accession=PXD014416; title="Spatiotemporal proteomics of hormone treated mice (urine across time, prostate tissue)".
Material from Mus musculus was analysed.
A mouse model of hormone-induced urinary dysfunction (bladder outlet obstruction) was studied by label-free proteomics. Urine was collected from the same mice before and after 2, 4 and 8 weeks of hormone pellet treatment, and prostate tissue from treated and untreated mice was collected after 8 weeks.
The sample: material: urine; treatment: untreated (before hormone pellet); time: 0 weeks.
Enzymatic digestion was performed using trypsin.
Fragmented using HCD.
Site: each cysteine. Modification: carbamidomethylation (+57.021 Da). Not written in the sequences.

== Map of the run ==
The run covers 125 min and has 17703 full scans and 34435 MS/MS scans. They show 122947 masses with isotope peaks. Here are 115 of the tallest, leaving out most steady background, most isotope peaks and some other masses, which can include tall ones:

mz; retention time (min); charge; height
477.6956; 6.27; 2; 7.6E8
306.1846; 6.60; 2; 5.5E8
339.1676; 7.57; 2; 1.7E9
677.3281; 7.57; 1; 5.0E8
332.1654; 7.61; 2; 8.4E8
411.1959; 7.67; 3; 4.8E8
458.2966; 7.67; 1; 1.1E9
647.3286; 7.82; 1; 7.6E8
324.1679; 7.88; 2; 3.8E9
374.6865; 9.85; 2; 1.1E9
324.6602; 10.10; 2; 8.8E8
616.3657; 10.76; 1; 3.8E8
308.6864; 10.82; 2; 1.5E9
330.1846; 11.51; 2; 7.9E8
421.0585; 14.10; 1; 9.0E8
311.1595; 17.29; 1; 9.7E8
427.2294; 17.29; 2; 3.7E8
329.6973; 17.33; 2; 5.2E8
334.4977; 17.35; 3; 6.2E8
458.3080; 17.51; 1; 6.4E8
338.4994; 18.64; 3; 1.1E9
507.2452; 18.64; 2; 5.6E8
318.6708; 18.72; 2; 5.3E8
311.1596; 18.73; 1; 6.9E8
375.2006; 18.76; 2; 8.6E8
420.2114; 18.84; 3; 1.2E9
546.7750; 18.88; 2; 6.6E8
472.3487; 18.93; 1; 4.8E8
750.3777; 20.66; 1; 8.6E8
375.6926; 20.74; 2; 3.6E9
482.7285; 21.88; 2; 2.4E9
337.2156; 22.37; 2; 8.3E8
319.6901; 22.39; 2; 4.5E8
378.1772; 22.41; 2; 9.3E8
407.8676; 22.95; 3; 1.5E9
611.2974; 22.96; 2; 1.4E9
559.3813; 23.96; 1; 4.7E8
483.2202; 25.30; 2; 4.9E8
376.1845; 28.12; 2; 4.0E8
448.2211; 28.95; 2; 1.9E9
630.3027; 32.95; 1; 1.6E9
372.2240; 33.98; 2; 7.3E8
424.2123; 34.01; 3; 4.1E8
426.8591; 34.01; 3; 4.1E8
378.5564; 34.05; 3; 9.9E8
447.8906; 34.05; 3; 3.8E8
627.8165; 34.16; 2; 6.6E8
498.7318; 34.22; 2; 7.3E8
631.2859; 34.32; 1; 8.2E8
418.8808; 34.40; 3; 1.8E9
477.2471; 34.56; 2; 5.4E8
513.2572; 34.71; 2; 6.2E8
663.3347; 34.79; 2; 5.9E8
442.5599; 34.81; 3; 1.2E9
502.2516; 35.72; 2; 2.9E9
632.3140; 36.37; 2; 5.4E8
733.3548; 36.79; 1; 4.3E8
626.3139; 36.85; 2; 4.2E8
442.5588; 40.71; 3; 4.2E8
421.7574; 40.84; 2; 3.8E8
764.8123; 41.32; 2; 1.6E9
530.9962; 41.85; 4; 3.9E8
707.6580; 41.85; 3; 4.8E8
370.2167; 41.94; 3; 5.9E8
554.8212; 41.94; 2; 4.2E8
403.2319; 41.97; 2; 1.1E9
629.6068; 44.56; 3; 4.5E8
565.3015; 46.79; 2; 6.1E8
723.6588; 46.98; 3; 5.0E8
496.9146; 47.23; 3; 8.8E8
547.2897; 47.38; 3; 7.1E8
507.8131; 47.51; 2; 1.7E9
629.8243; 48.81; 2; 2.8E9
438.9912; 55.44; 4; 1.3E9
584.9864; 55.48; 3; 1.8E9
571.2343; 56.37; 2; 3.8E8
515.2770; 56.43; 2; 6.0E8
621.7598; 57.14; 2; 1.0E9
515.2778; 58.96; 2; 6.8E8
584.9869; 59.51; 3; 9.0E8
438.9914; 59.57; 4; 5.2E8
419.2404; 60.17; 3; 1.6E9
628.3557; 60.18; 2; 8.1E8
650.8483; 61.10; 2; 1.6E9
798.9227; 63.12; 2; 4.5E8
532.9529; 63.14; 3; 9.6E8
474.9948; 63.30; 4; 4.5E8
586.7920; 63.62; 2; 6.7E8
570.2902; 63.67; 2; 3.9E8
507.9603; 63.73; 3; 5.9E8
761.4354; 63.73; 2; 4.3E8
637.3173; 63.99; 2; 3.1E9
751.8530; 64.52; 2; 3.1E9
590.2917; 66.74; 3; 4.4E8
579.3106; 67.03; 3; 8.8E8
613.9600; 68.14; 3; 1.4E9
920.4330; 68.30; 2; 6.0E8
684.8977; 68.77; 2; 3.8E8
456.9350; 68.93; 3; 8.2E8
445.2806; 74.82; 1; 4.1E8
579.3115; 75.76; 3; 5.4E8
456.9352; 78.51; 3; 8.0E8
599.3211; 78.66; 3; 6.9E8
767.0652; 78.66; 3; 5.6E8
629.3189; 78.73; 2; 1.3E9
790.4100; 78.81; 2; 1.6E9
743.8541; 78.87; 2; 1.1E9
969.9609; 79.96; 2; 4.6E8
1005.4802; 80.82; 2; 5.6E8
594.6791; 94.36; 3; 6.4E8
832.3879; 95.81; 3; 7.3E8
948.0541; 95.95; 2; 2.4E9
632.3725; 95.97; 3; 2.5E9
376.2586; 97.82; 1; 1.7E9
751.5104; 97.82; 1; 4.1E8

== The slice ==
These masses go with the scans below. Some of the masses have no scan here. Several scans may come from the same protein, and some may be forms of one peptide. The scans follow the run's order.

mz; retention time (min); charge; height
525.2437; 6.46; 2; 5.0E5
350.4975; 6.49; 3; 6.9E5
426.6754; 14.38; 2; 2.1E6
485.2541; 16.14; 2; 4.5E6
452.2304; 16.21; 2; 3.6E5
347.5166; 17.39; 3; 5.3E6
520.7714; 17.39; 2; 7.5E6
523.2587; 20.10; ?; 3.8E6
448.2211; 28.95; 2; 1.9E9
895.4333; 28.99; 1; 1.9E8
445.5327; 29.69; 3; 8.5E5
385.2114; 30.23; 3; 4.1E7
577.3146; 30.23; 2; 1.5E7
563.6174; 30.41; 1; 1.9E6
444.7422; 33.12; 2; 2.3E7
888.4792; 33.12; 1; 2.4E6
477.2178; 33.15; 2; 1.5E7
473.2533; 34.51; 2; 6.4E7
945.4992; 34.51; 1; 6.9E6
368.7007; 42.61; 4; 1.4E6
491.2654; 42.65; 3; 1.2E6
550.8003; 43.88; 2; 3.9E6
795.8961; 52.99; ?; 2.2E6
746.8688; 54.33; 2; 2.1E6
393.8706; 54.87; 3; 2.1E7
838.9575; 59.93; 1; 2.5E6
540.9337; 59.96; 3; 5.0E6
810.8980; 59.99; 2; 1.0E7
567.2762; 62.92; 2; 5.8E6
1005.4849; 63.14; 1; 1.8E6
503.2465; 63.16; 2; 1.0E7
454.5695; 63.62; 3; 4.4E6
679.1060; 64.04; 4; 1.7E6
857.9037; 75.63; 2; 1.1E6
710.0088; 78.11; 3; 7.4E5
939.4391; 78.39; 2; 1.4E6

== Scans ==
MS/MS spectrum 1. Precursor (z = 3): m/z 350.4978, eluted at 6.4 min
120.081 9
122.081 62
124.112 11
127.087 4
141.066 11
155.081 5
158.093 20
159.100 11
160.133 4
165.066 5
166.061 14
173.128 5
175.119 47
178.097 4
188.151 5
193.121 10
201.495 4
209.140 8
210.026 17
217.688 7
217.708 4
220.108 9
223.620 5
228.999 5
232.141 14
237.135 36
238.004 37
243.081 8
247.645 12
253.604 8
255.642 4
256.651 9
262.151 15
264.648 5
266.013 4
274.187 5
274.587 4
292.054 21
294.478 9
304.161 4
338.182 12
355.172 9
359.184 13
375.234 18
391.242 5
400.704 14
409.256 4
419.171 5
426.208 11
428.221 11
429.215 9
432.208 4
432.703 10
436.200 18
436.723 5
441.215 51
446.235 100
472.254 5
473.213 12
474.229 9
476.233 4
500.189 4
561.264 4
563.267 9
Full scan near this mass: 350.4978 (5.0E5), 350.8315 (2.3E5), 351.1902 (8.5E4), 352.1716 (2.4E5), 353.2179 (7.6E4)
Fragment assignments: y1+ (175.119), y2+ (262.151), y4+ (446.235), y4++ (223.620), y5+ (561.264), y6++ (359.184), y7++ (432.703), y4-H2O+ (428.221), y7-CH4SO++ (400.704), a2+ (158.093), int M[Oxidation]RD (419.171)
Candidate peptides:
- NAM[Oxidation]RDPSSR [very high]
Protein: Meprin A subunit alpha (Mep1a, P28825)

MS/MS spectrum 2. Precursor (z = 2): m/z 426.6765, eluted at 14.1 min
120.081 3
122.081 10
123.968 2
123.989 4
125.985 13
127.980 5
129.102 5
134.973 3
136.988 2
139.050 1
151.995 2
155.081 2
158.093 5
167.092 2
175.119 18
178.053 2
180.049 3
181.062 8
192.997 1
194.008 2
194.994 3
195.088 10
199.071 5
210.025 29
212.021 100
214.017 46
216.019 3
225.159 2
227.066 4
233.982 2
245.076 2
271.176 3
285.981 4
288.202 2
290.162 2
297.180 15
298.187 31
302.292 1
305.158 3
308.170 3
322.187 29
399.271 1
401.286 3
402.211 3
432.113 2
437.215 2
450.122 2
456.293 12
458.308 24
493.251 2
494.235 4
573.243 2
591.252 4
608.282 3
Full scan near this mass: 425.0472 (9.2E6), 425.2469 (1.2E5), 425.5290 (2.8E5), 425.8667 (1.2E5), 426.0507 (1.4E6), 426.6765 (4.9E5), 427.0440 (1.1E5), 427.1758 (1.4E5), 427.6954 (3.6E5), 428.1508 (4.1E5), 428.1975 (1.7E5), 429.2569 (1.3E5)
Fragment assignments: y1+ (175.119), y4+ (493.251), y5+ (608.282), b2+ (245.076), y1-NH3+ (158.093), y5-NH3+ (591.252), b2-H2O+ (227.066), immonium F (120.081)
Candidate peptides:
- EDDGFNR [low]
Protein: Dymeclin (Dym, Q8CHY3), if the peptide is right

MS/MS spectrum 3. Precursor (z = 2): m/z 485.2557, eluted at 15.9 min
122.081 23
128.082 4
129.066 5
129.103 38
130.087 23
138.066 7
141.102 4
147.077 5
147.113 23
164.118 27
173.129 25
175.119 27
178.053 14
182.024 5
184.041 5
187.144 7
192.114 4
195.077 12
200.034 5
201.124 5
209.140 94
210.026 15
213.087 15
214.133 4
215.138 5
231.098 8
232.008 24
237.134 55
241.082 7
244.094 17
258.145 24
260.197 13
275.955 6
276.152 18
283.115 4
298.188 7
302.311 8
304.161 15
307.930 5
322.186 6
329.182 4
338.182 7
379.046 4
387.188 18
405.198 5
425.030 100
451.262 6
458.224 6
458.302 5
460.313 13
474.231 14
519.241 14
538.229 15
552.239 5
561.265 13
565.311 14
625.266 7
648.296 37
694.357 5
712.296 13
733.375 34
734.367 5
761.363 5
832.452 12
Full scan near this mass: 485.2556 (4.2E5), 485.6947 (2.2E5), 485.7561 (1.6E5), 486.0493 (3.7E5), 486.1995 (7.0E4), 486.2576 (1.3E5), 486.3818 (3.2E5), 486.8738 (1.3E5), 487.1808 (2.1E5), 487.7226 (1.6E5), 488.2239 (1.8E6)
Fragment assignments: y1+ (147.113), y2+ (276.152), y3+ (405.198), y4+ (519.241), y6+ (733.375), y7+ (832.452), b2+ (237.134), b3+ (338.182), b4+ (451.262), b5+ (565.311), b6+ (694.357), y1-H2O+ (129.103), y1-NH3+ (130.087), y2-H2O+ (258.145), y3-H2O+ (387.188), a2+ (209.140), int TLN (329.182), int TLNE (458.224)
Candidate peptides:
- HVTLNEEK [very high]
Protein: Meprin A subunit alpha (Mep1a, P28825)

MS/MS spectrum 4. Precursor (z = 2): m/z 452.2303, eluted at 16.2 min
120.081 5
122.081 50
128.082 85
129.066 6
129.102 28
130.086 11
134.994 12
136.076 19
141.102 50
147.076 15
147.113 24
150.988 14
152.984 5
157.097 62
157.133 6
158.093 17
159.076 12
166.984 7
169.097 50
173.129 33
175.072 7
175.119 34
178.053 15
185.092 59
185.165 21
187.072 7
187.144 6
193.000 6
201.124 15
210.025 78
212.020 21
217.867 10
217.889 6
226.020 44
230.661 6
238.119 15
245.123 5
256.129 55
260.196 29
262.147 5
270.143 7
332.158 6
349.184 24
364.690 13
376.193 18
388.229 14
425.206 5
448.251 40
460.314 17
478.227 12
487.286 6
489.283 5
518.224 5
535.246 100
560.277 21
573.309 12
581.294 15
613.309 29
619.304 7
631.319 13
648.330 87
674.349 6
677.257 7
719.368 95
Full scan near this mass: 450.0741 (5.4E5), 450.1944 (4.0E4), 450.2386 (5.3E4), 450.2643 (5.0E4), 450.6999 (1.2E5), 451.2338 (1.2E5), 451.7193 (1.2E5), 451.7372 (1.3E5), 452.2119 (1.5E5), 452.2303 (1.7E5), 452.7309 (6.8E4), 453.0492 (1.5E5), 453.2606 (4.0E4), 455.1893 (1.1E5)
Fragment assignments: y1+ (175.119), y2+ (262.147), y3+ (349.184), y4+ (478.227), y5+ (535.246), y6+ (648.330), y7+ (719.368), b2+ (185.092), b3+ (256.129), y1-NH3+ (158.093), y2-NH3+ (245.123), y3-NH3+ (332.158), y5-NH3+ (518.224), b3-H2O+ (238.119), a2+ (157.097)
Candidate peptides:
- SPALGESSR [very high]
Protein: Meprin A subunit alpha (Mep1a, P28825)

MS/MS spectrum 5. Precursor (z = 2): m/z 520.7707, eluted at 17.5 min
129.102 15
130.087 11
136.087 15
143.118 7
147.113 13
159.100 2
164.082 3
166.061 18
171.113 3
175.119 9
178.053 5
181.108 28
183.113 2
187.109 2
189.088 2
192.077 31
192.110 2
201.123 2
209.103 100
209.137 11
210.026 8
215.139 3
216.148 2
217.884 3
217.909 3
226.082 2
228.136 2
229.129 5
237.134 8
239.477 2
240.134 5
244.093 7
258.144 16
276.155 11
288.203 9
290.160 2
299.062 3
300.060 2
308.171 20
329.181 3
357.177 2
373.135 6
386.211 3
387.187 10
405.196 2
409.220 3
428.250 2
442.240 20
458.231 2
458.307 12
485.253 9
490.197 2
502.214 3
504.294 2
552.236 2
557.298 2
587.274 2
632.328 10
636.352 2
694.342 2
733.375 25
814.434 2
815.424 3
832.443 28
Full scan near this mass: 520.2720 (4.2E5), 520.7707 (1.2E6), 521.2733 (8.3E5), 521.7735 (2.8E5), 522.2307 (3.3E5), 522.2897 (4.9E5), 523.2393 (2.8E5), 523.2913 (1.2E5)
Against scan 3, this peptide measures about 71.03 Da heavier. The peaks in common include that scan's y1+, y2+, y3+, y6+ and y7+. Moved by the same mass: scan 3's b2+ to 308.171 (b3+ here), b3+ to 409.220 (b4+ here), b5+ to 636.352 (b6+ here).
Fragment assignments: y1+ (147.113), y2+ (276.155), y3+ (405.196), y5+ (632.328), y6+ (733.375), y7+ (832.443), y8++ (485.253), b2+ (209.103), b3+ (308.171), b4+ (409.220), b6+ (636.352), y1-H2O+ (129.102), y1-NH3+ (130.087), y2-H2O+ (258.144), y3-H2O+ (387.187), y4-NH3+ (502.214), y7-H2O+ (814.434), y7-NH3+ (815.424), b3-H2O+ (290.160), b5-H2O+ (504.294), a2+ (181.108), int VT-H2O (183.113), int VT (201.123), int TL (215.139), int NE-H2O (226.082), int LN (228.136), int HV (237.134), int NE (244.093), int TLN (329.181), int LNE (357.177), int NEE (373.135), int VTLN (428.250)
Candidate peptides:
- AHVTLNEEK [very high]
Protein: Meprin A subunit alpha (Mep1a, P28825)

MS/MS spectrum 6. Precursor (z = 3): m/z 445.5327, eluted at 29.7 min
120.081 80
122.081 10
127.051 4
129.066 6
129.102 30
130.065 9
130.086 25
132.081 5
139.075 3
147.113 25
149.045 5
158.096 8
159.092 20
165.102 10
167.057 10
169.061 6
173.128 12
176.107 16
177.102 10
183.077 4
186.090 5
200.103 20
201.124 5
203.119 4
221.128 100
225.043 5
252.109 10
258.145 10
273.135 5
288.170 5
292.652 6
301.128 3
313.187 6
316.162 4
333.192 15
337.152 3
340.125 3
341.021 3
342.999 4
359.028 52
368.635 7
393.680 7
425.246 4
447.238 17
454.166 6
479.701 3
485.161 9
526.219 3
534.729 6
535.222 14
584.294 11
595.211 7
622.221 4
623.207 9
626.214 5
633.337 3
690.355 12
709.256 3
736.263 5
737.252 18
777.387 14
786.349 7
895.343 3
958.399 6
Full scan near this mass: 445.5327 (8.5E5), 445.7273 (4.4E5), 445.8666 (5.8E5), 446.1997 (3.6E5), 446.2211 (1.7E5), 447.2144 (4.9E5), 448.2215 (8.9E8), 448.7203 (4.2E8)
Fragment assignments: y1+ (147.113), y2+ (333.192), y3+ (447.238), y4+ (584.294), y4++ (292.652), y6+ (786.349), y6++ (393.680), y8+ (958.399), y8++ (479.701), y1-H2O+ (129.102), y1-NH3+ (130.086), y2-NH3+ (316.162), y9-H2O++ (534.729), y9-NH3++ (535.222), a2+ (221.128), int HN (252.109), int NW-CO (273.135), int NW (301.128), int SDH (340.125), int SDHN (454.166), immonium F (120.081), immonium W (159.092)
Candidate peptides:
- TFQGDSDHNWK [high]
Protein: Meprin A subunit alpha (Mep1a, P28825)

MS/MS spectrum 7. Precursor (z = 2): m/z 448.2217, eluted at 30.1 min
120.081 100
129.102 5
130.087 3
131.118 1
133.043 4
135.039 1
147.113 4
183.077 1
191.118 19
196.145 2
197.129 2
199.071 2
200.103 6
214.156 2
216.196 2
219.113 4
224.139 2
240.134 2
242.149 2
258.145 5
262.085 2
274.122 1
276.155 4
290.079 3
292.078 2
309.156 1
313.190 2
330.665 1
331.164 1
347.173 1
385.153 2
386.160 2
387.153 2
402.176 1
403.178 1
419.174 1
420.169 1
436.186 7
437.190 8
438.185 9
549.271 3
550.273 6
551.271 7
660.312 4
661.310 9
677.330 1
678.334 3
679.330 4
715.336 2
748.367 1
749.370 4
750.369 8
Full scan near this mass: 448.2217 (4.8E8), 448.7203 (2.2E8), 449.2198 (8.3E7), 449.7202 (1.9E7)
Fragment assignments: y1+ (147.113), y2+ (276.155), y3+ (436.186), y4+ (549.271), y5+ (677.330), y6+ (748.367), b2+ (219.113), b3+ (347.173), y1-H2O+ (129.102), y1-NH3+ (130.087), y2-H2O+ (258.145), a2+ (191.118), int AQ (200.103), int QL-CO (214.156), int QL (242.149), int CE-CO (262.085), int LC (274.122), int CE (290.079), int AQL (313.190), immonium F (120.081), immonium C(cam) (133.043)
Candidate peptides:
- FAQLCEK [very high]
Protein: Major urinary protein 1 (Mup1, P11588)

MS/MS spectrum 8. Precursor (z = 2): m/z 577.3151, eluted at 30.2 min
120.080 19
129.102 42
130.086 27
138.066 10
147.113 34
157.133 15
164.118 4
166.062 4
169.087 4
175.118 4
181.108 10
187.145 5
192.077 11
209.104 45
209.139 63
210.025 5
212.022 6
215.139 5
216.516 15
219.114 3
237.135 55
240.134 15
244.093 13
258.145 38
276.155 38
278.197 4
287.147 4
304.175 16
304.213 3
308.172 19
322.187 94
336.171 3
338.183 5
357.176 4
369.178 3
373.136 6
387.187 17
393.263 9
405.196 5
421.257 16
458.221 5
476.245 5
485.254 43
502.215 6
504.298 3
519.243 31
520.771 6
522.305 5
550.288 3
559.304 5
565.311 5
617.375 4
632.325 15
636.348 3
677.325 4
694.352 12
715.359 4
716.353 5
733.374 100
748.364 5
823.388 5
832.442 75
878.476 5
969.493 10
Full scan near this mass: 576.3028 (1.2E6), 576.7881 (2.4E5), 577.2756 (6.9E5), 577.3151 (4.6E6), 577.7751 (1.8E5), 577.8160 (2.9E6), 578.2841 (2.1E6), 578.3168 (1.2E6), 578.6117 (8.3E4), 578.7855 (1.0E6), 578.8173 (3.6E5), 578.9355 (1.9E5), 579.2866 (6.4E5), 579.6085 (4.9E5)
Relative to scan 5, the neutral mass is about 113.09 Da heavier. Recurring here: that scan's y1+, y2+, y3+, y5+, y6+, y7+ and y8++. Moved by the same mass: that scan's b2+ to 322.187 (b3+ here), b3+ to 421.257 (b4+ here), b4+ to 522.305 (b5+ here).
Fragment assignments: y1+ (147.113), y2+ (276.155), y3+ (405.196), y4+ (519.243), y5+ (632.325), y6+ (733.374), y7+ (832.442), y8+ (969.493), y8++ (485.254), y9++ (520.771), b3+ (322.187), b4+ (421.257), b5+ (522.305), b8+ (878.476), y1-H2O+ (129.102), y1-NH3+ (130.086), y2-H2O+ (258.145), y3-H2O+ (387.187), y4-NH3+ (502.215), y6-H2O+ (715.359), y6-NH3+ (716.353), y8-H2O++ (476.245), b3-H2O+ (304.175), b5-H2O+ (504.298), b6-H2O+ (617.375), a2+ (157.133), a4+ (393.263), int AH-CO (181.108), int TL-CO (187.145), int AH (209.104), int HV-CO (209.139), int TL (215.139), int HV (237.135), int NE (244.093), int AHV (308.172), int HVT (338.183), int LNE (357.176), int NEE (373.136), int TLNE (458.221)
Candidate peptides:
- IAHVTLNEEK [very high]
Protein: Meprin A subunit alpha (Mep1a, P28825)

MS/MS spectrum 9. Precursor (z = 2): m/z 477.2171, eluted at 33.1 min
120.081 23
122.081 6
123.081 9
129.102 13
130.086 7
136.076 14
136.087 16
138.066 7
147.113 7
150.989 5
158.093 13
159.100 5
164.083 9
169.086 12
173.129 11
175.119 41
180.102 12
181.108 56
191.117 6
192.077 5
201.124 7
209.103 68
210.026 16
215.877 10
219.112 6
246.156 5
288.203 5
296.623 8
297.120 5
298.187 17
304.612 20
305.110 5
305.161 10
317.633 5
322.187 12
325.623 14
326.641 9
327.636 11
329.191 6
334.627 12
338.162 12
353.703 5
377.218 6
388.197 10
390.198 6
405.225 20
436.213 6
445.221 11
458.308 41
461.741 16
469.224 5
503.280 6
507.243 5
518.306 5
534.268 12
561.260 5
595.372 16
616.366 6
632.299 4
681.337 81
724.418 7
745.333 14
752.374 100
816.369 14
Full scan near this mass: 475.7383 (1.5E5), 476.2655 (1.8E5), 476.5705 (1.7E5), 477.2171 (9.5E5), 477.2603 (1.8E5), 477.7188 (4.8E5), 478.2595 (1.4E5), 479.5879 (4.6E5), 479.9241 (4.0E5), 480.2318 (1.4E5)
Fragment assignments: y1+ (175.119), y2+ (322.187), y3+ (469.224), y5+ (745.333), y6+ (816.369), b2+ (209.103), y1-NH3+ (158.093), y2-NH3+ (305.161), y3-CH4SO+ (405.225), y4-CH4SO+ (534.268), y5-CH4SO+ (681.337), y6-CH4SO+ (752.374), b3-H2O+ (338.162), a2+ (181.108), precursor-CH4SO++ (445.221), immonium F (120.081)
Candidate peptides:
- HAFEM[Oxidation]FR [very high]
Protein: Meprin A subunit alpha (Mep1a, P28825)

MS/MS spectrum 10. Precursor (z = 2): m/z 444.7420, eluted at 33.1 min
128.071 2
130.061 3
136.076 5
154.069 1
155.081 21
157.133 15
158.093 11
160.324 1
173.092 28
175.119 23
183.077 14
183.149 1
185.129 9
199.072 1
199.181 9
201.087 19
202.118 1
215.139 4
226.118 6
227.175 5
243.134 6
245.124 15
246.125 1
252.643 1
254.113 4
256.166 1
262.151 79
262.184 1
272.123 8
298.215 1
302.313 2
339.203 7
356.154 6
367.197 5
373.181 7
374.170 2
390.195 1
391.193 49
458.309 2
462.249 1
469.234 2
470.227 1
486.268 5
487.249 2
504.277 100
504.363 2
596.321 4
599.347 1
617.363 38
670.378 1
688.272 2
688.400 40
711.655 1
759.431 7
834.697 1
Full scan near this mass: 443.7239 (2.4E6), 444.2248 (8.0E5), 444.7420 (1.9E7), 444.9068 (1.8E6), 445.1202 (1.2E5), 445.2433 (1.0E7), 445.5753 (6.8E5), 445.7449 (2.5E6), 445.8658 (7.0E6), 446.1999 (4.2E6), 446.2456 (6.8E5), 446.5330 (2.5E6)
Fragment assignments: y1+ (175.119), y2+ (262.151), y3+ (391.193), y4+ (504.277), y4++ (252.643), y5+ (617.363), y6+ (688.400), y7+ (759.431), b2+ (201.087), b3+ (272.123), y1-NH3+ (158.093), y2-NH3+ (245.124), y3-H2O+ (373.181), y3-NH3+ (374.170), y4-H2O+ (486.268), y4-NH3+ (487.249), y5-H2O+ (599.347), b2-H2O+ (183.077), b3-H2O+ (254.113), b4-H2O+ (367.197), a2+ (173.092), int AL-CO (157.133), int AL (185.129), int LL-CO (199.181), int LE-CO (215.139), int LL (227.175), int LE (243.134), int AAL (256.166), int ALL (298.215)
Candidate peptides:
- EAALLESR [very high]
Protein: Meprin A subunit alpha (Mep1a, P28825)

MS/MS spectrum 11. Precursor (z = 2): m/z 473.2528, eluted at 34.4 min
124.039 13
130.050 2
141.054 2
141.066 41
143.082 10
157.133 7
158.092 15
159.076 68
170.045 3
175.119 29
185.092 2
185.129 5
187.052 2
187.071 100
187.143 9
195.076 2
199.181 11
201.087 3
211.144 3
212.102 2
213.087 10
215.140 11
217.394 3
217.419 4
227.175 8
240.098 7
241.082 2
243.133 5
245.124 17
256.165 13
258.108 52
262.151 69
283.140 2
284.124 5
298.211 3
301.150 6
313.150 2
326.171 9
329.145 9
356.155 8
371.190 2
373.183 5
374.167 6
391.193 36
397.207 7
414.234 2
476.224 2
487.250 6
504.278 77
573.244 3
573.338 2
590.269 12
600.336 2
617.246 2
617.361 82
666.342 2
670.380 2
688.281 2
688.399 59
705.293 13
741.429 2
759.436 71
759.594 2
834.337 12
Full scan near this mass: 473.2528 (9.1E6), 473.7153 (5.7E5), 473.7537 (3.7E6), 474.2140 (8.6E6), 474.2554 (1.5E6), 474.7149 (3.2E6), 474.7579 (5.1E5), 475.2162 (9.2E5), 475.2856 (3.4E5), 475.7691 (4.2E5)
Compared with scan 10, the neutral mass is about 57.02 Da heavier. Recurring here: scan 10's y1+, y2+, y3+, y4+, y5+, y6+ and y7+. Moved by the same mass: scan 10's b2+ to 258.108 (b3+ here), b3+ to 329.145 (b4+ here).
Fragment assignments: y1+ (175.119), y2+ (262.151), y3+ (391.193), y4+ (504.278), y5+ (617.361), y6+ (688.399), y7+ (759.436), b2+ (187.071), b3+ (258.108), b4+ (329.145), y1-NH3+ (158.092), y2-NH3+ (245.124), y3-H2O+ (373.183), y3-NH3+ (374.167), y4-NH3+ (487.250), y5-NH3+ (600.336), y7-H2O+ (741.429), b3-H2O+ (240.098), b7-H2O+ (666.342), a2+ (159.076), a4+ (301.150), int AA (143.082), int AL-CO (157.133), int AL (185.129), int LL-CO (199.181), int EA (201.087), int LE-CO (215.140), int LL (227.175), int LE (243.133), int AAL (256.165), int ALL (298.211)
Candidate peptides:
- GEAALLESR [very high]
Protein: Meprin A subunit alpha (Mep1a, P28825)

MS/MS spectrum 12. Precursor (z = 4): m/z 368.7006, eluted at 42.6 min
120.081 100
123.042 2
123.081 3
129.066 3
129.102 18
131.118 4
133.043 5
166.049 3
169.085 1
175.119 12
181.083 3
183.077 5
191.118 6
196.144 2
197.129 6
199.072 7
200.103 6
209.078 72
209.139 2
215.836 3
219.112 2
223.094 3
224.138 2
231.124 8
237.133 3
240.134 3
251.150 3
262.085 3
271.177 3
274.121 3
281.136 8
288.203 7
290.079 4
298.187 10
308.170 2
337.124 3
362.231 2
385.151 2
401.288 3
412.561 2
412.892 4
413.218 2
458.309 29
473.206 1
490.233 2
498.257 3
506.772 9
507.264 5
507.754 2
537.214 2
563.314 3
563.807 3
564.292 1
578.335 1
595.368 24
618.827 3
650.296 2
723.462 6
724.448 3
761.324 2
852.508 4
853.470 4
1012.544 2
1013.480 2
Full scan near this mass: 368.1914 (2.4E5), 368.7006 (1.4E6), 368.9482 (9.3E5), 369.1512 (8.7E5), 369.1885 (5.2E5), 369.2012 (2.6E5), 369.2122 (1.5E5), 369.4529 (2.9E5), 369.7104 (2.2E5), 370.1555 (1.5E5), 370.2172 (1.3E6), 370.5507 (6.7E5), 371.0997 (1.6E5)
Relative to scan 7, the neutral mass is about 576.34 Da heavier. The peaks in common include that scan's b2+. Shifted by that mass: scan 7's y1+ to 723.462 (y6+ here), y2+ to 852.508 (y7+ here), y3+ to 1012.544 (y8+ here).
Fragment assignments: y1+ (175.119), y2+ (288.203), y3+ (401.288), y4+ (458.309), y5+ (595.368), y5++ (298.187), y6+ (723.462), y6++ (362.231), y7+ (852.508), y8+ (1012.544), y8++ (506.772), y9++ (563.314), b2+ (219.112), y2-NH3+ (271.177), y8-NH3++ (498.257), y10-NH3++ (618.827), a2+ (191.118), int AQ (200.103), int CE-CO (262.085), int LC (274.121), int CE (290.079), int HGI (308.170), immonium F (120.081), immonium C(cam) (133.043)
Candidate peptides:
- FAQLCEKHGILR [very high]
Protein: Major urinary protein 1 (Mup1, P11588)

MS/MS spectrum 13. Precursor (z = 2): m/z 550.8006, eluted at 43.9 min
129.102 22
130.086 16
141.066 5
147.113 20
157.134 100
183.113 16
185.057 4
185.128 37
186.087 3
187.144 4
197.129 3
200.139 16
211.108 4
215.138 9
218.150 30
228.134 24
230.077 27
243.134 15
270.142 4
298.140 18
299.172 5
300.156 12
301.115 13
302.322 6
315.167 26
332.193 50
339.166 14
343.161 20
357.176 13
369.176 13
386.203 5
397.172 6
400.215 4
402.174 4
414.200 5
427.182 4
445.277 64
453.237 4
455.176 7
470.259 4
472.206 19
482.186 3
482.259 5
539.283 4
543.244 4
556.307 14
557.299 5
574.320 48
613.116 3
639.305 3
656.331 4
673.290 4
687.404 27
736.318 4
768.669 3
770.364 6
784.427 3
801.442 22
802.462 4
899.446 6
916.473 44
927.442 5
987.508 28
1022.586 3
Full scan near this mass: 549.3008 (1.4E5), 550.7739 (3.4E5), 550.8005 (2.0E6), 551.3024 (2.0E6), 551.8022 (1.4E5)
Fragment assignments: y1+ (147.113), y2+ (218.150), y3+ (332.193), y4+ (445.277), y5+ (574.320), y6+ (687.404), y7+ (801.442), y8+ (916.473), y9+ (987.508), b2+ (185.128), b3+ (300.156), b4+ (414.200), b6+ (656.331), y1-H2O+ (129.102), y1-NH3+ (130.086), y2-H2O+ (200.139), y3-NH3+ (315.167), y5-H2O+ (556.307), y5-NH3+ (557.299), y7-NH3+ (784.427), y8-NH3+ (899.446), b4-NH3+ (397.172), b6-NH3+ (639.305), a2+ (157.134), a4+ (386.203), int NA (186.087), int LE-CO (215.138), int NL (228.134), int DN (230.077), int LE (243.134), int LNA (299.172), int ADN (301.115), int NLE-H2O (339.166), int DNL (343.161), int NLE (357.176), int NLEL (470.259), int DNLE (472.206)
Candidate peptides:
- LADNLELNAK [very high]
Protein: Meprin A subunit alpha (Mep1a, P28825)

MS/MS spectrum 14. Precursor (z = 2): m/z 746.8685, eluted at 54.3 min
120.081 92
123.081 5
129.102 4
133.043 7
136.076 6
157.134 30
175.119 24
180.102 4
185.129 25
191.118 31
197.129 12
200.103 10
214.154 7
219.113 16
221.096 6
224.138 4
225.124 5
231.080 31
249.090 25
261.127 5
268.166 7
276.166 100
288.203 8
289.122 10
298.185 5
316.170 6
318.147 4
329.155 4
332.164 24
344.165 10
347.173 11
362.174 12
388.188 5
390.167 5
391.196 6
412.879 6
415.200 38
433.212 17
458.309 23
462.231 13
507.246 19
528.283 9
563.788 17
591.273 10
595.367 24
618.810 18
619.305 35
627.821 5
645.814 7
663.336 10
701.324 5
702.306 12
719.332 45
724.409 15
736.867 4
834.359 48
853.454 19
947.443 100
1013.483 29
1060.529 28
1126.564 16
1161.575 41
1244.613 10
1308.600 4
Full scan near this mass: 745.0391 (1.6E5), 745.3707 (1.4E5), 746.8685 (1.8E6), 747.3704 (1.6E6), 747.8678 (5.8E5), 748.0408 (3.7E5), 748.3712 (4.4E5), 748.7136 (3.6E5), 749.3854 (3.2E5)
Fragment assignments: y1+ (175.119), y2+ (276.166), y3+ (391.196), y4+ (462.231), y5+ (591.273), y6+ (719.332), y7+ (834.359), y8+ (947.443), y9+ (1060.529), y10+ (1161.575), y11+ (1308.600), b2+ (185.129), b3+ (332.164), b4+ (433.212), y6-H2O+ (701.324), y6-NH3+ (702.306), y11-CH4SO+ (1244.613), b3-CH4SO+ (268.166), b4-H2O+ (415.200), b5-H2O+ (528.283), a2+ (157.134), int M[Oxidation]T-CO (221.096), int M[Oxidation]T-H2O (231.080), int M[Oxidation]T (249.090), int IM[Oxidation] (261.127), int IM[Oxidation]T-H2O (344.165), int IM[Oxidation]T (362.174)
Candidate peptides:
- AIM[Oxidation]TILDQEADTR [very high]
Protein: Meprin A subunit alpha (Mep1a, P28825)

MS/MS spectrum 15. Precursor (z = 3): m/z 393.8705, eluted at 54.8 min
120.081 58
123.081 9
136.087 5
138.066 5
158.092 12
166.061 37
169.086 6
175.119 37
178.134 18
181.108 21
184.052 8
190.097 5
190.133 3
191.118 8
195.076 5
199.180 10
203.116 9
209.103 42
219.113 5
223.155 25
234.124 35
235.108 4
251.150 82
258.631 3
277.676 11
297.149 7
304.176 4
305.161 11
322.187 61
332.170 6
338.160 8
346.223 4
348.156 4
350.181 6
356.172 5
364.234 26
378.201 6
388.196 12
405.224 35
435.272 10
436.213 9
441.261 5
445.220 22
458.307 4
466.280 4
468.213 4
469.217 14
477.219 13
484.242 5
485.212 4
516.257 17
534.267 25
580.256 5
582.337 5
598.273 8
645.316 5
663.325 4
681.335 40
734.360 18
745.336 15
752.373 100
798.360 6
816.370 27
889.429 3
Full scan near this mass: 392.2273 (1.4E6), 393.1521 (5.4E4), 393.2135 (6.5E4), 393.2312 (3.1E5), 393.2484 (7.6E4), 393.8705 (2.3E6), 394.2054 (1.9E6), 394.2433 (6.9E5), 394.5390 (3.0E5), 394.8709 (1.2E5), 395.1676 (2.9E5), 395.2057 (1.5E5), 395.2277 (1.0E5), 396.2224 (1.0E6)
Compared with scan 9, this peptide measures about 226.17 Da heavier. The peaks in common include scan 9's y1+, y2+, y3+, y5+ and y6+. Shifted by that mass: that scan's b2+ to 435.272 (b4+ here).
Fragment assignments: y1+ (175.119), y2+ (322.187), y3+ (469.217), y5+ (745.336), y6+ (816.370), y7++ (477.219), b3+ (364.234), b4+ (435.272), b5+ (582.337), y1-NH3+ (158.092), y2-H2O+ (304.176), y2-NH3+ (305.161), y3-CH4SO+ (405.224), y4-CH4SO+ (534.267), y4-H2O+ (580.256), y5-CH4SO+ (681.335), y6-CH4SO+ (752.373), y6-H2O+ (798.360), y7-CH4SO+ (889.429), y7-CH4SO++ (445.220), y7-H2O++ (468.213), b3-H2O+ (346.223), a2+ (199.180), precursor-NH3+++ (388.196), int AFE (348.156), int HAF (356.172), int HAFE (485.212), immonium F (120.081)
Candidate peptides:
- ILHAFEM[Oxidation]FR [very high]
Protein: Meprin A subunit alpha (Mep1a, P28825)

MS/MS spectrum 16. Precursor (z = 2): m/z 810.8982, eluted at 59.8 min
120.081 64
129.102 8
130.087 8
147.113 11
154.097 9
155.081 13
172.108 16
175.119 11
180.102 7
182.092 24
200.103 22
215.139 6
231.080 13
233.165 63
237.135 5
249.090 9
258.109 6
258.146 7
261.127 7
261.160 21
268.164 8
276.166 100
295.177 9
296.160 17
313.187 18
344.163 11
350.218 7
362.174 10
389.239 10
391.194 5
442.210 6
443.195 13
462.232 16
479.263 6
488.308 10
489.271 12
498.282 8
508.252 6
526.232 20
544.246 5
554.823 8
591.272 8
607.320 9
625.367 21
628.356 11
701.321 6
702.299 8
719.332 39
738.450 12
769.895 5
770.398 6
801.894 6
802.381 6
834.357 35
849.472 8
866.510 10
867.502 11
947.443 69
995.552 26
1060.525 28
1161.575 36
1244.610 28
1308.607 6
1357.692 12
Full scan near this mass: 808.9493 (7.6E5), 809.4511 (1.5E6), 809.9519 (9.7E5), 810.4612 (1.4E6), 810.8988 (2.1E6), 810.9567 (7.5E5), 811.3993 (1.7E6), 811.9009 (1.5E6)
Compared with scan 14, the neutral mass is about 128.06 Da heavier. Shared peaks include scan 14's y4+, y5+, y6+, y7+, y8+, y9+, y10+ and y11+. Moved by the same mass: scan 14's b2+ to 313.187 (b3+ here).
Fragment assignments: y1+ (175.119), y2+ (276.166), y3+ (391.194), y4+ (462.232), y5+ (591.272), y6+ (719.332), y7+ (834.357), y8+ (947.443), y9+ (1060.525), y10+ (1161.575), y11+ (1308.607), b2+ (200.103), b3+ (313.187), y6-H2O+ (701.321), y6-NH3+ (702.299), y11-CH4SO+ (1244.610), y12-CH4SO+ (1357.692), b2-H2O+ (182.092), b3-H2O+ (295.177), b3-NH3+ (296.160), b4-H2O+ (442.210), b4-NH3+ (443.195), b5-NH3+ (544.246), a2+ (172.108), precursor-H2O++ (801.894), precursor-NH3++ (802.381), int TI (215.139), int M[Oxidation]T-H2O (231.080), int M[Oxidation]T (249.090), int QE (258.109), int IM[Oxidation] (261.127), int IM[Oxidation]T-H2O (344.163), int IM[Oxidation]T (362.174)
Candidate peptides:
- QAIM[Oxidation]TILDQEADTR [very high]
Protein: Meprin A subunit alpha (Mep1a, P28825)

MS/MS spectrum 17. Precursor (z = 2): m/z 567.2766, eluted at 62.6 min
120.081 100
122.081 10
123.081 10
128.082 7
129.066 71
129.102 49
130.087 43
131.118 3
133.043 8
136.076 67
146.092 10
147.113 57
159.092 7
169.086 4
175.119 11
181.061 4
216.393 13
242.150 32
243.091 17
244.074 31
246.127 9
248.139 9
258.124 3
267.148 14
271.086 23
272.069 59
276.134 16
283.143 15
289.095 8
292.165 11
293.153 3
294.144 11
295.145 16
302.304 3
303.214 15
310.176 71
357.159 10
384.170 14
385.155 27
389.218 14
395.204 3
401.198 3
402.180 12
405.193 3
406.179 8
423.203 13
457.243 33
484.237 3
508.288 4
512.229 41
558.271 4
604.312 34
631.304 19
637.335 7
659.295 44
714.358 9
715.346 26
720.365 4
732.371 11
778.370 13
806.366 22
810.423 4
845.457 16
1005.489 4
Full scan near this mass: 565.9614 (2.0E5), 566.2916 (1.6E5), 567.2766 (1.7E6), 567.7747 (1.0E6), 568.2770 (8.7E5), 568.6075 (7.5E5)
Fragment assignments: y1+ (147.113), y2+ (310.176), y3+ (457.243), y4+ (604.312), y5+ (732.371), y6+ (845.457), y7+ (1005.489), b2+ (289.095), b3+ (402.180), y1-H2O+ (129.102), y1-NH3+ (130.087), y2-H2O+ (292.165), y2-NH3+ (293.153), y4-NH3++ (294.144), y5-NH3+ (715.346), b2-H2O+ (271.086), b2-NH3+ (272.069), b3-H2O+ (384.170), b3-NH3+ (385.155), b4-H2O+ (512.229), b5-H2O+ (659.295), b6-H2O+ (806.366), precursor-H2O++ (558.271), int LQ (242.150), int QF-CO (248.139), int FF-CO (267.148), int QF (276.134), int FF (295.145), int LQF (389.218), int QFF (423.203), immonium F (120.081), immonium C(cam) (133.043), immonium Y (136.076)
Candidate peptides:
- QCLQFFYK [very high]
Protein: Meprin A subunit alpha (Mep1a, P28825)

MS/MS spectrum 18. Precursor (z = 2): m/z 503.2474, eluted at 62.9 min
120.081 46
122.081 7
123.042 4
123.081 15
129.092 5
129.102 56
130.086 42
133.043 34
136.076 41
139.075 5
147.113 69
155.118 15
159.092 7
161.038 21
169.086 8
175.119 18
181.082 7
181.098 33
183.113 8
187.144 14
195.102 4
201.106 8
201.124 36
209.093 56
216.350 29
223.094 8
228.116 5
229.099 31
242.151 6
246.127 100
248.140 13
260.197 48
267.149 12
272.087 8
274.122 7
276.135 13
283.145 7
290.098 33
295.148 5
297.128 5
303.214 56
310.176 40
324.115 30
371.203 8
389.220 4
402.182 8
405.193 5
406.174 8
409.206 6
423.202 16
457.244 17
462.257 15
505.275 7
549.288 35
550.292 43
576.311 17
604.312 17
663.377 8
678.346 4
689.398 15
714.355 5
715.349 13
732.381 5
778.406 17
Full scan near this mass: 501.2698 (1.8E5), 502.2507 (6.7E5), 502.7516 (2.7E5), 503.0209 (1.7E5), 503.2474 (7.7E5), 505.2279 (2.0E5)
Compared with scan 17, this peptide measures about 128.06 Da lighter. Recurring here: scan 17's y1+, y2+, y3+ and y4+. Shifted by that mass: scan 17's b3+ to 274.122 (b2+ here).
Fragment assignments: y1+ (147.113), y2+ (310.176), y3+ (457.244), y4+ (604.312), b2+ (274.122), b3+ (402.182), y1-H2O+ (129.102), y1-NH3+ (130.086), y5-NH3+ (715.349), a1+ (133.043), a2+ (246.127), int LQF (389.220), int QFF (423.202), immonium F (120.081), immonium Y (136.076)
Candidate peptides:
- CLQFFYK [very high]
Protein: Meprin A subunit alpha (Mep1a, P28825)

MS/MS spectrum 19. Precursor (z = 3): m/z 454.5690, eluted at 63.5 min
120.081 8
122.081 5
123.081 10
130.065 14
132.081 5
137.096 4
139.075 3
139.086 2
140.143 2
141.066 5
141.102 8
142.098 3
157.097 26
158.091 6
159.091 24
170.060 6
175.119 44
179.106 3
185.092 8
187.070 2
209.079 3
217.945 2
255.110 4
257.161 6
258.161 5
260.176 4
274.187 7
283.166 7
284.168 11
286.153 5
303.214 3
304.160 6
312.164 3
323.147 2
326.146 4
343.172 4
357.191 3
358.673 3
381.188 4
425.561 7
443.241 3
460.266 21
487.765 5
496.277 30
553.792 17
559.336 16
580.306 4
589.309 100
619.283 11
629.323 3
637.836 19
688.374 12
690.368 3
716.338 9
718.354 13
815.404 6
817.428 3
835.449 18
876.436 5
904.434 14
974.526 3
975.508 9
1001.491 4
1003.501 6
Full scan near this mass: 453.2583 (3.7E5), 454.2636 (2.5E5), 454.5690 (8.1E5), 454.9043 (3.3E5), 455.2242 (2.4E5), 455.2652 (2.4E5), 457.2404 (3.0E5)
Fragment assignments: y1+ (175.119), y2+ (274.187), y3+ (460.266), y4+ (559.336), y5+ (688.374), y6+ (835.449), y7++ (496.277), y8++ (553.792), y9++ (589.309), y10++ (637.836), y10+++ (425.561), b2+ (185.092), y1-NH3+ (158.091), y2-NH3+ (257.161), y3-NH3+ (443.241), y6-H2O+ (817.428), y7-NH3+ (974.526), y7-NH3++ (487.765), y9-H2O++ (580.306), y10-NH3++ (629.323), a2+ (157.097), int AD (187.070), int VW-CO (258.161), int VW (286.153), int ADR (343.172), int PADRFE (716.338), immonium F (120.081), immonium W (159.091)
Candidate peptides:
- SPADRFEVWVR [very high]
Protein: Meprin A subunit alpha (Mep1a, P28825)

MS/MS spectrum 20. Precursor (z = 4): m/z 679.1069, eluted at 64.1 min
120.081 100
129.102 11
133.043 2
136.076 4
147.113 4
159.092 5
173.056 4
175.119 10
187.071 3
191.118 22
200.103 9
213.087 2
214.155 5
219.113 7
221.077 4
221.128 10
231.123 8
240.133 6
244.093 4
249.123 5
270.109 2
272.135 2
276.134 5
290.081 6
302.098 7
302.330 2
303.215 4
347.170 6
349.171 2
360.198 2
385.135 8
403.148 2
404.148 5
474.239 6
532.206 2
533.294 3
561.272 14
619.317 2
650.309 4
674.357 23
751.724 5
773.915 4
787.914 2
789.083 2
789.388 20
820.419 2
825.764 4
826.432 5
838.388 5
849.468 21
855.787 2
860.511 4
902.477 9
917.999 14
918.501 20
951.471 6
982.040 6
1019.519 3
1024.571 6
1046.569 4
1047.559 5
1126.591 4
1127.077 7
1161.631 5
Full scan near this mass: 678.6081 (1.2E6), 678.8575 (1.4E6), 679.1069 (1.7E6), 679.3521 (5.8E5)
Fragment assignments: y1+ (175.119), y3+ (360.198), y4+ (474.239), y5+ (561.272), y6+ (674.357), y7+ (789.388), y8+ (902.477), y15++ (849.468), y16++ (917.999), y17++ (982.040), y18++ (1046.569), y19++ (1126.591), y20+++ (789.083), b2+ (219.113), b3+ (347.170), b17++ (1019.519), y2-NH3+ (272.135), a2+ (191.118), int AQ (200.103), int EN (244.093), int CE (290.081), immonium F (120.081), immonium C(cam) (133.043), y16++ isotope (918.501)
Candidate peptides:
- FAQLCEKHGILRENIIDLSNANR at M+2 [very high]
Protein: Major urinary protein 1 (Mup1, P11588)

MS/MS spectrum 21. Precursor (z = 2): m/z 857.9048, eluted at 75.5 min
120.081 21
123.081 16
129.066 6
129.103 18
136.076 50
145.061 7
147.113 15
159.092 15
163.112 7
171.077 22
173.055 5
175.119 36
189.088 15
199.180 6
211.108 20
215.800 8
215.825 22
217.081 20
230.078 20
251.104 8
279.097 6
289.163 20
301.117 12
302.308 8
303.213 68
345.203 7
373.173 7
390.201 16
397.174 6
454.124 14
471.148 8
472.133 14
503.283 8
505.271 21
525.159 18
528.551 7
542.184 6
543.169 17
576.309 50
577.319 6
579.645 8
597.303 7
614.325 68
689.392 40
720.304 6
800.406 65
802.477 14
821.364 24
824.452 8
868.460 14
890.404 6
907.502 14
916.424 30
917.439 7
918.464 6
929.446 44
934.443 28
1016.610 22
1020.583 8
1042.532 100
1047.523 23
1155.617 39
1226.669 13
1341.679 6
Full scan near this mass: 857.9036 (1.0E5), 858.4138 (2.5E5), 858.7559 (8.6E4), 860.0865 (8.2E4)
Fragment assignments: y1+ (175.119), y2+ (289.163), y5+ (614.325), y6+ (800.406), y7+ (929.446), y8+ (1042.532), y9+ (1155.617), y11+ (1341.679), b2+ (145.061), y5-NH3+ (597.303), b5-H2O+ (471.148), b5-NH3+ (472.133), b6-H2O+ (542.184), b6-NH3+ (543.169), int NDA (301.117), immonium W (159.092)
Candidate peptides:
- SGDNDAILEWPVENR [very high]
Protein: Meprin A subunit alpha (Mep1a, P28825)

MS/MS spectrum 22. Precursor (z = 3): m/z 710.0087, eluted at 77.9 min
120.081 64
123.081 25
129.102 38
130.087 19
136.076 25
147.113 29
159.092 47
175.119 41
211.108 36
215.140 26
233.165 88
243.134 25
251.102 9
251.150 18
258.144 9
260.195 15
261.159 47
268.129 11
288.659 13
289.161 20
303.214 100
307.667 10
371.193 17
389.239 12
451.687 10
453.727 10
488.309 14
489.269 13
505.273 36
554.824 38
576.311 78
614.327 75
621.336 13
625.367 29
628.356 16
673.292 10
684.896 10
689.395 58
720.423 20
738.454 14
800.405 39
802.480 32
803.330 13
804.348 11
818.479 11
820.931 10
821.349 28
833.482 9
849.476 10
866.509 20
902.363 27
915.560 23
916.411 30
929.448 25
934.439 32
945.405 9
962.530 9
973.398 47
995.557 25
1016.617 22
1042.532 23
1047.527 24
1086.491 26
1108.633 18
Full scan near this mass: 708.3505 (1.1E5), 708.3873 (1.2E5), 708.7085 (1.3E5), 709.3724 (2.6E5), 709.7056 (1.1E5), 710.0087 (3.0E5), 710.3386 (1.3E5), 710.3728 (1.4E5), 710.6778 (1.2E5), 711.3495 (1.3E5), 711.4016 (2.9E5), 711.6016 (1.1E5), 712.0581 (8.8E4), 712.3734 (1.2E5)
Against scan 21, the neutral mass is about 413.21 Da heavier. Shared peaks include scan 21's y1+, y2+, y5+, y6+, y7+ and y8+.
Fragment assignments: y1+ (175.119), y2+ (289.161), y5+ (614.327), y5++ (307.667), y6+ (800.405), y7+ (929.448), y8+ (1042.532), b2+ (251.150), b6+ (673.292), b8+ (902.363), b8++ (451.687), b9+ (973.398), b10+ (1086.491), a9+ (945.405), immonium Y (136.076), immonium W (159.092)
Candidate peptides:
- HLYSGDNDAILEWPVENR [very high]
Protein: Meprin A subunit alpha (Mep1a, P28825)

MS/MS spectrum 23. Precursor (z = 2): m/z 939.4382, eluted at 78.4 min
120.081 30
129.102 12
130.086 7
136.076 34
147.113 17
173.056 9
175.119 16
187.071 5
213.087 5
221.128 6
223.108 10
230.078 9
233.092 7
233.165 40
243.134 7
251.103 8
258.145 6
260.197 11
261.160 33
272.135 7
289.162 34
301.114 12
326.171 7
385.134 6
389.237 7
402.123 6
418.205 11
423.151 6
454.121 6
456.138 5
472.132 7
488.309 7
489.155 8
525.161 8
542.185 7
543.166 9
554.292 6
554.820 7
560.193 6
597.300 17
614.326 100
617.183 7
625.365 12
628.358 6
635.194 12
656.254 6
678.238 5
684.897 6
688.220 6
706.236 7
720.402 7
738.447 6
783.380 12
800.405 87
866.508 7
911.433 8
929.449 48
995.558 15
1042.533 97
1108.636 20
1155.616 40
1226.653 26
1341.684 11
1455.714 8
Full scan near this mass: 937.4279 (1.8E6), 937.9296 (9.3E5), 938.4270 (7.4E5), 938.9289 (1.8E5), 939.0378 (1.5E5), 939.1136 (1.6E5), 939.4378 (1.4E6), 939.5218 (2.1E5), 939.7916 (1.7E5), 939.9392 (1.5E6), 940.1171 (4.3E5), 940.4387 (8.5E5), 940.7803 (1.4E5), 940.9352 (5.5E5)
Relative to scan 21, the neutral mass is about 163.07 Da heavier. The peaks in common include that scan's y1+, y2+, y5+, y6+, y7+, y8+, y9+ and y11+.
Fragment assignments: y1+ (175.119), y2+ (289.162), y3+ (418.205), y5+ (614.326), y6+ (800.405), y7+ (929.449), y8+ (1042.533), y9+ (1155.616), y10+ (1226.653), y11+ (1341.684), y12+ (1455.714), b2+ (251.103), b4+ (423.151), y2-NH3+ (272.135), y5-NH3+ (597.300), y6-NH3+ (783.380), y7-H2O+ (911.433), b2-H2O+ (233.092), b6-NH3+ (635.194), b7-NH3+ (706.236), a2+ (223.108), int GD (173.056), int DA (187.071), int DN (230.078), int LE (243.134), int NDA (301.114), int PVE (326.171), int GDND (402.123), immonium Y (136.076)
Candidate peptides:
- YSGDNDAILEWPVENR [very high]
Protein: Meprin A subunit alpha (Mep1a, P28825)

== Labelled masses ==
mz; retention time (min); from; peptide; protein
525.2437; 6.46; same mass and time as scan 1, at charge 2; NAM[Oxidation]RDPSSR; Mep1a
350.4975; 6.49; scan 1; NAM[Oxidation]RDPSSR; Mep1a
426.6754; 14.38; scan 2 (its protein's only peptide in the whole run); EDDGFNR (only a guess); Dym, if the peptide is right (rests on one peptide)
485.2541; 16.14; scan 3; HVTLNEEK; Mep1a
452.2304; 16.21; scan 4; SPALGESSR; Mep1a
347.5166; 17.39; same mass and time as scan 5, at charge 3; AHVTLNEEK; Mep1a
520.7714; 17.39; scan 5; AHVTLNEEK; Mep1a
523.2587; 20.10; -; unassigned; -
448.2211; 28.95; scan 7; FAQLCEK; Mup1
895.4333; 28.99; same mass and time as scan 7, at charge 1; FAQLCEK; Mup1
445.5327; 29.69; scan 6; TFQGDSDHNWK; Mep1a
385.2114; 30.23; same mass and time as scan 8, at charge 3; IAHVTLNEEK; Mep1a
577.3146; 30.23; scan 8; IAHVTLNEEK; Mep1a
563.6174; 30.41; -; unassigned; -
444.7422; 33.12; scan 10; EAALLESR; Mep1a
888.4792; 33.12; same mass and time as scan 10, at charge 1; EAALLESR; Mep1a
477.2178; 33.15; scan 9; HAFEM[Oxidation]FR; Mep1a
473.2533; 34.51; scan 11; GEAALLESR; Mep1a
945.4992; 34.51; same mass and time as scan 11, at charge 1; GEAALLESR; Mep1a
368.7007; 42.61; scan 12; FAQLCEKHGILR; Mup1
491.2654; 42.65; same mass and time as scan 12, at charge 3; FAQLCEKHGILR; Mup1
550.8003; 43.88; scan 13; LADNLELNAK; Mep1a
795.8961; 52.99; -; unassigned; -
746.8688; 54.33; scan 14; AIM[Oxidation]TILDQEADTR; Mep1a
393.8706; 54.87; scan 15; ILHAFEM[Oxidation]FR; Mep1a
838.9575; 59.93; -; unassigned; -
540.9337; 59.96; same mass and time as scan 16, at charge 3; QAIM[Oxidation]TILDQEADTR; Mep1a
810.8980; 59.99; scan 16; QAIM[Oxidation]TILDQEADTR; Mep1a
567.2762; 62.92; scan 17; QCLQFFYK; Mep1a
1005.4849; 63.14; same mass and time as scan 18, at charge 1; CLQFFYK; Mep1a
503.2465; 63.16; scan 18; CLQFFYK; Mep1a
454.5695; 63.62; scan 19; SPADRFEVWVR; Mep1a
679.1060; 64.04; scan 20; FAQLCEKHGILRENIIDLSNANR at M+2; Mup1
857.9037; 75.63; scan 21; SGDNDAILEWPVENR; Mep1a
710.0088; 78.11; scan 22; HLYSGDNDAILEWPVENR; Mep1a
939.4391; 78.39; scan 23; YSGDNDAILEWPVENR; Mep1a

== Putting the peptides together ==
- Scans 1, 3, 4, 5, 6, 8, 9, 10, 11, 13, 14, 15, 16, 17, 18, 19, 21, 22 and 23: 19 peptides of Meprin A subunit alpha (Mep1a, P28825). These scans cover residues 65-73, 82-91, 94-102, 324-332, 341-348, 352-362, 378-398, 488-519 and 624-632 of its 747 residues.
- Scans 7, 12 and 20: 3 peptides of Major urinary protein 1 (Mup1, P11588). These scans cover residues 152-174 of its 180 residues.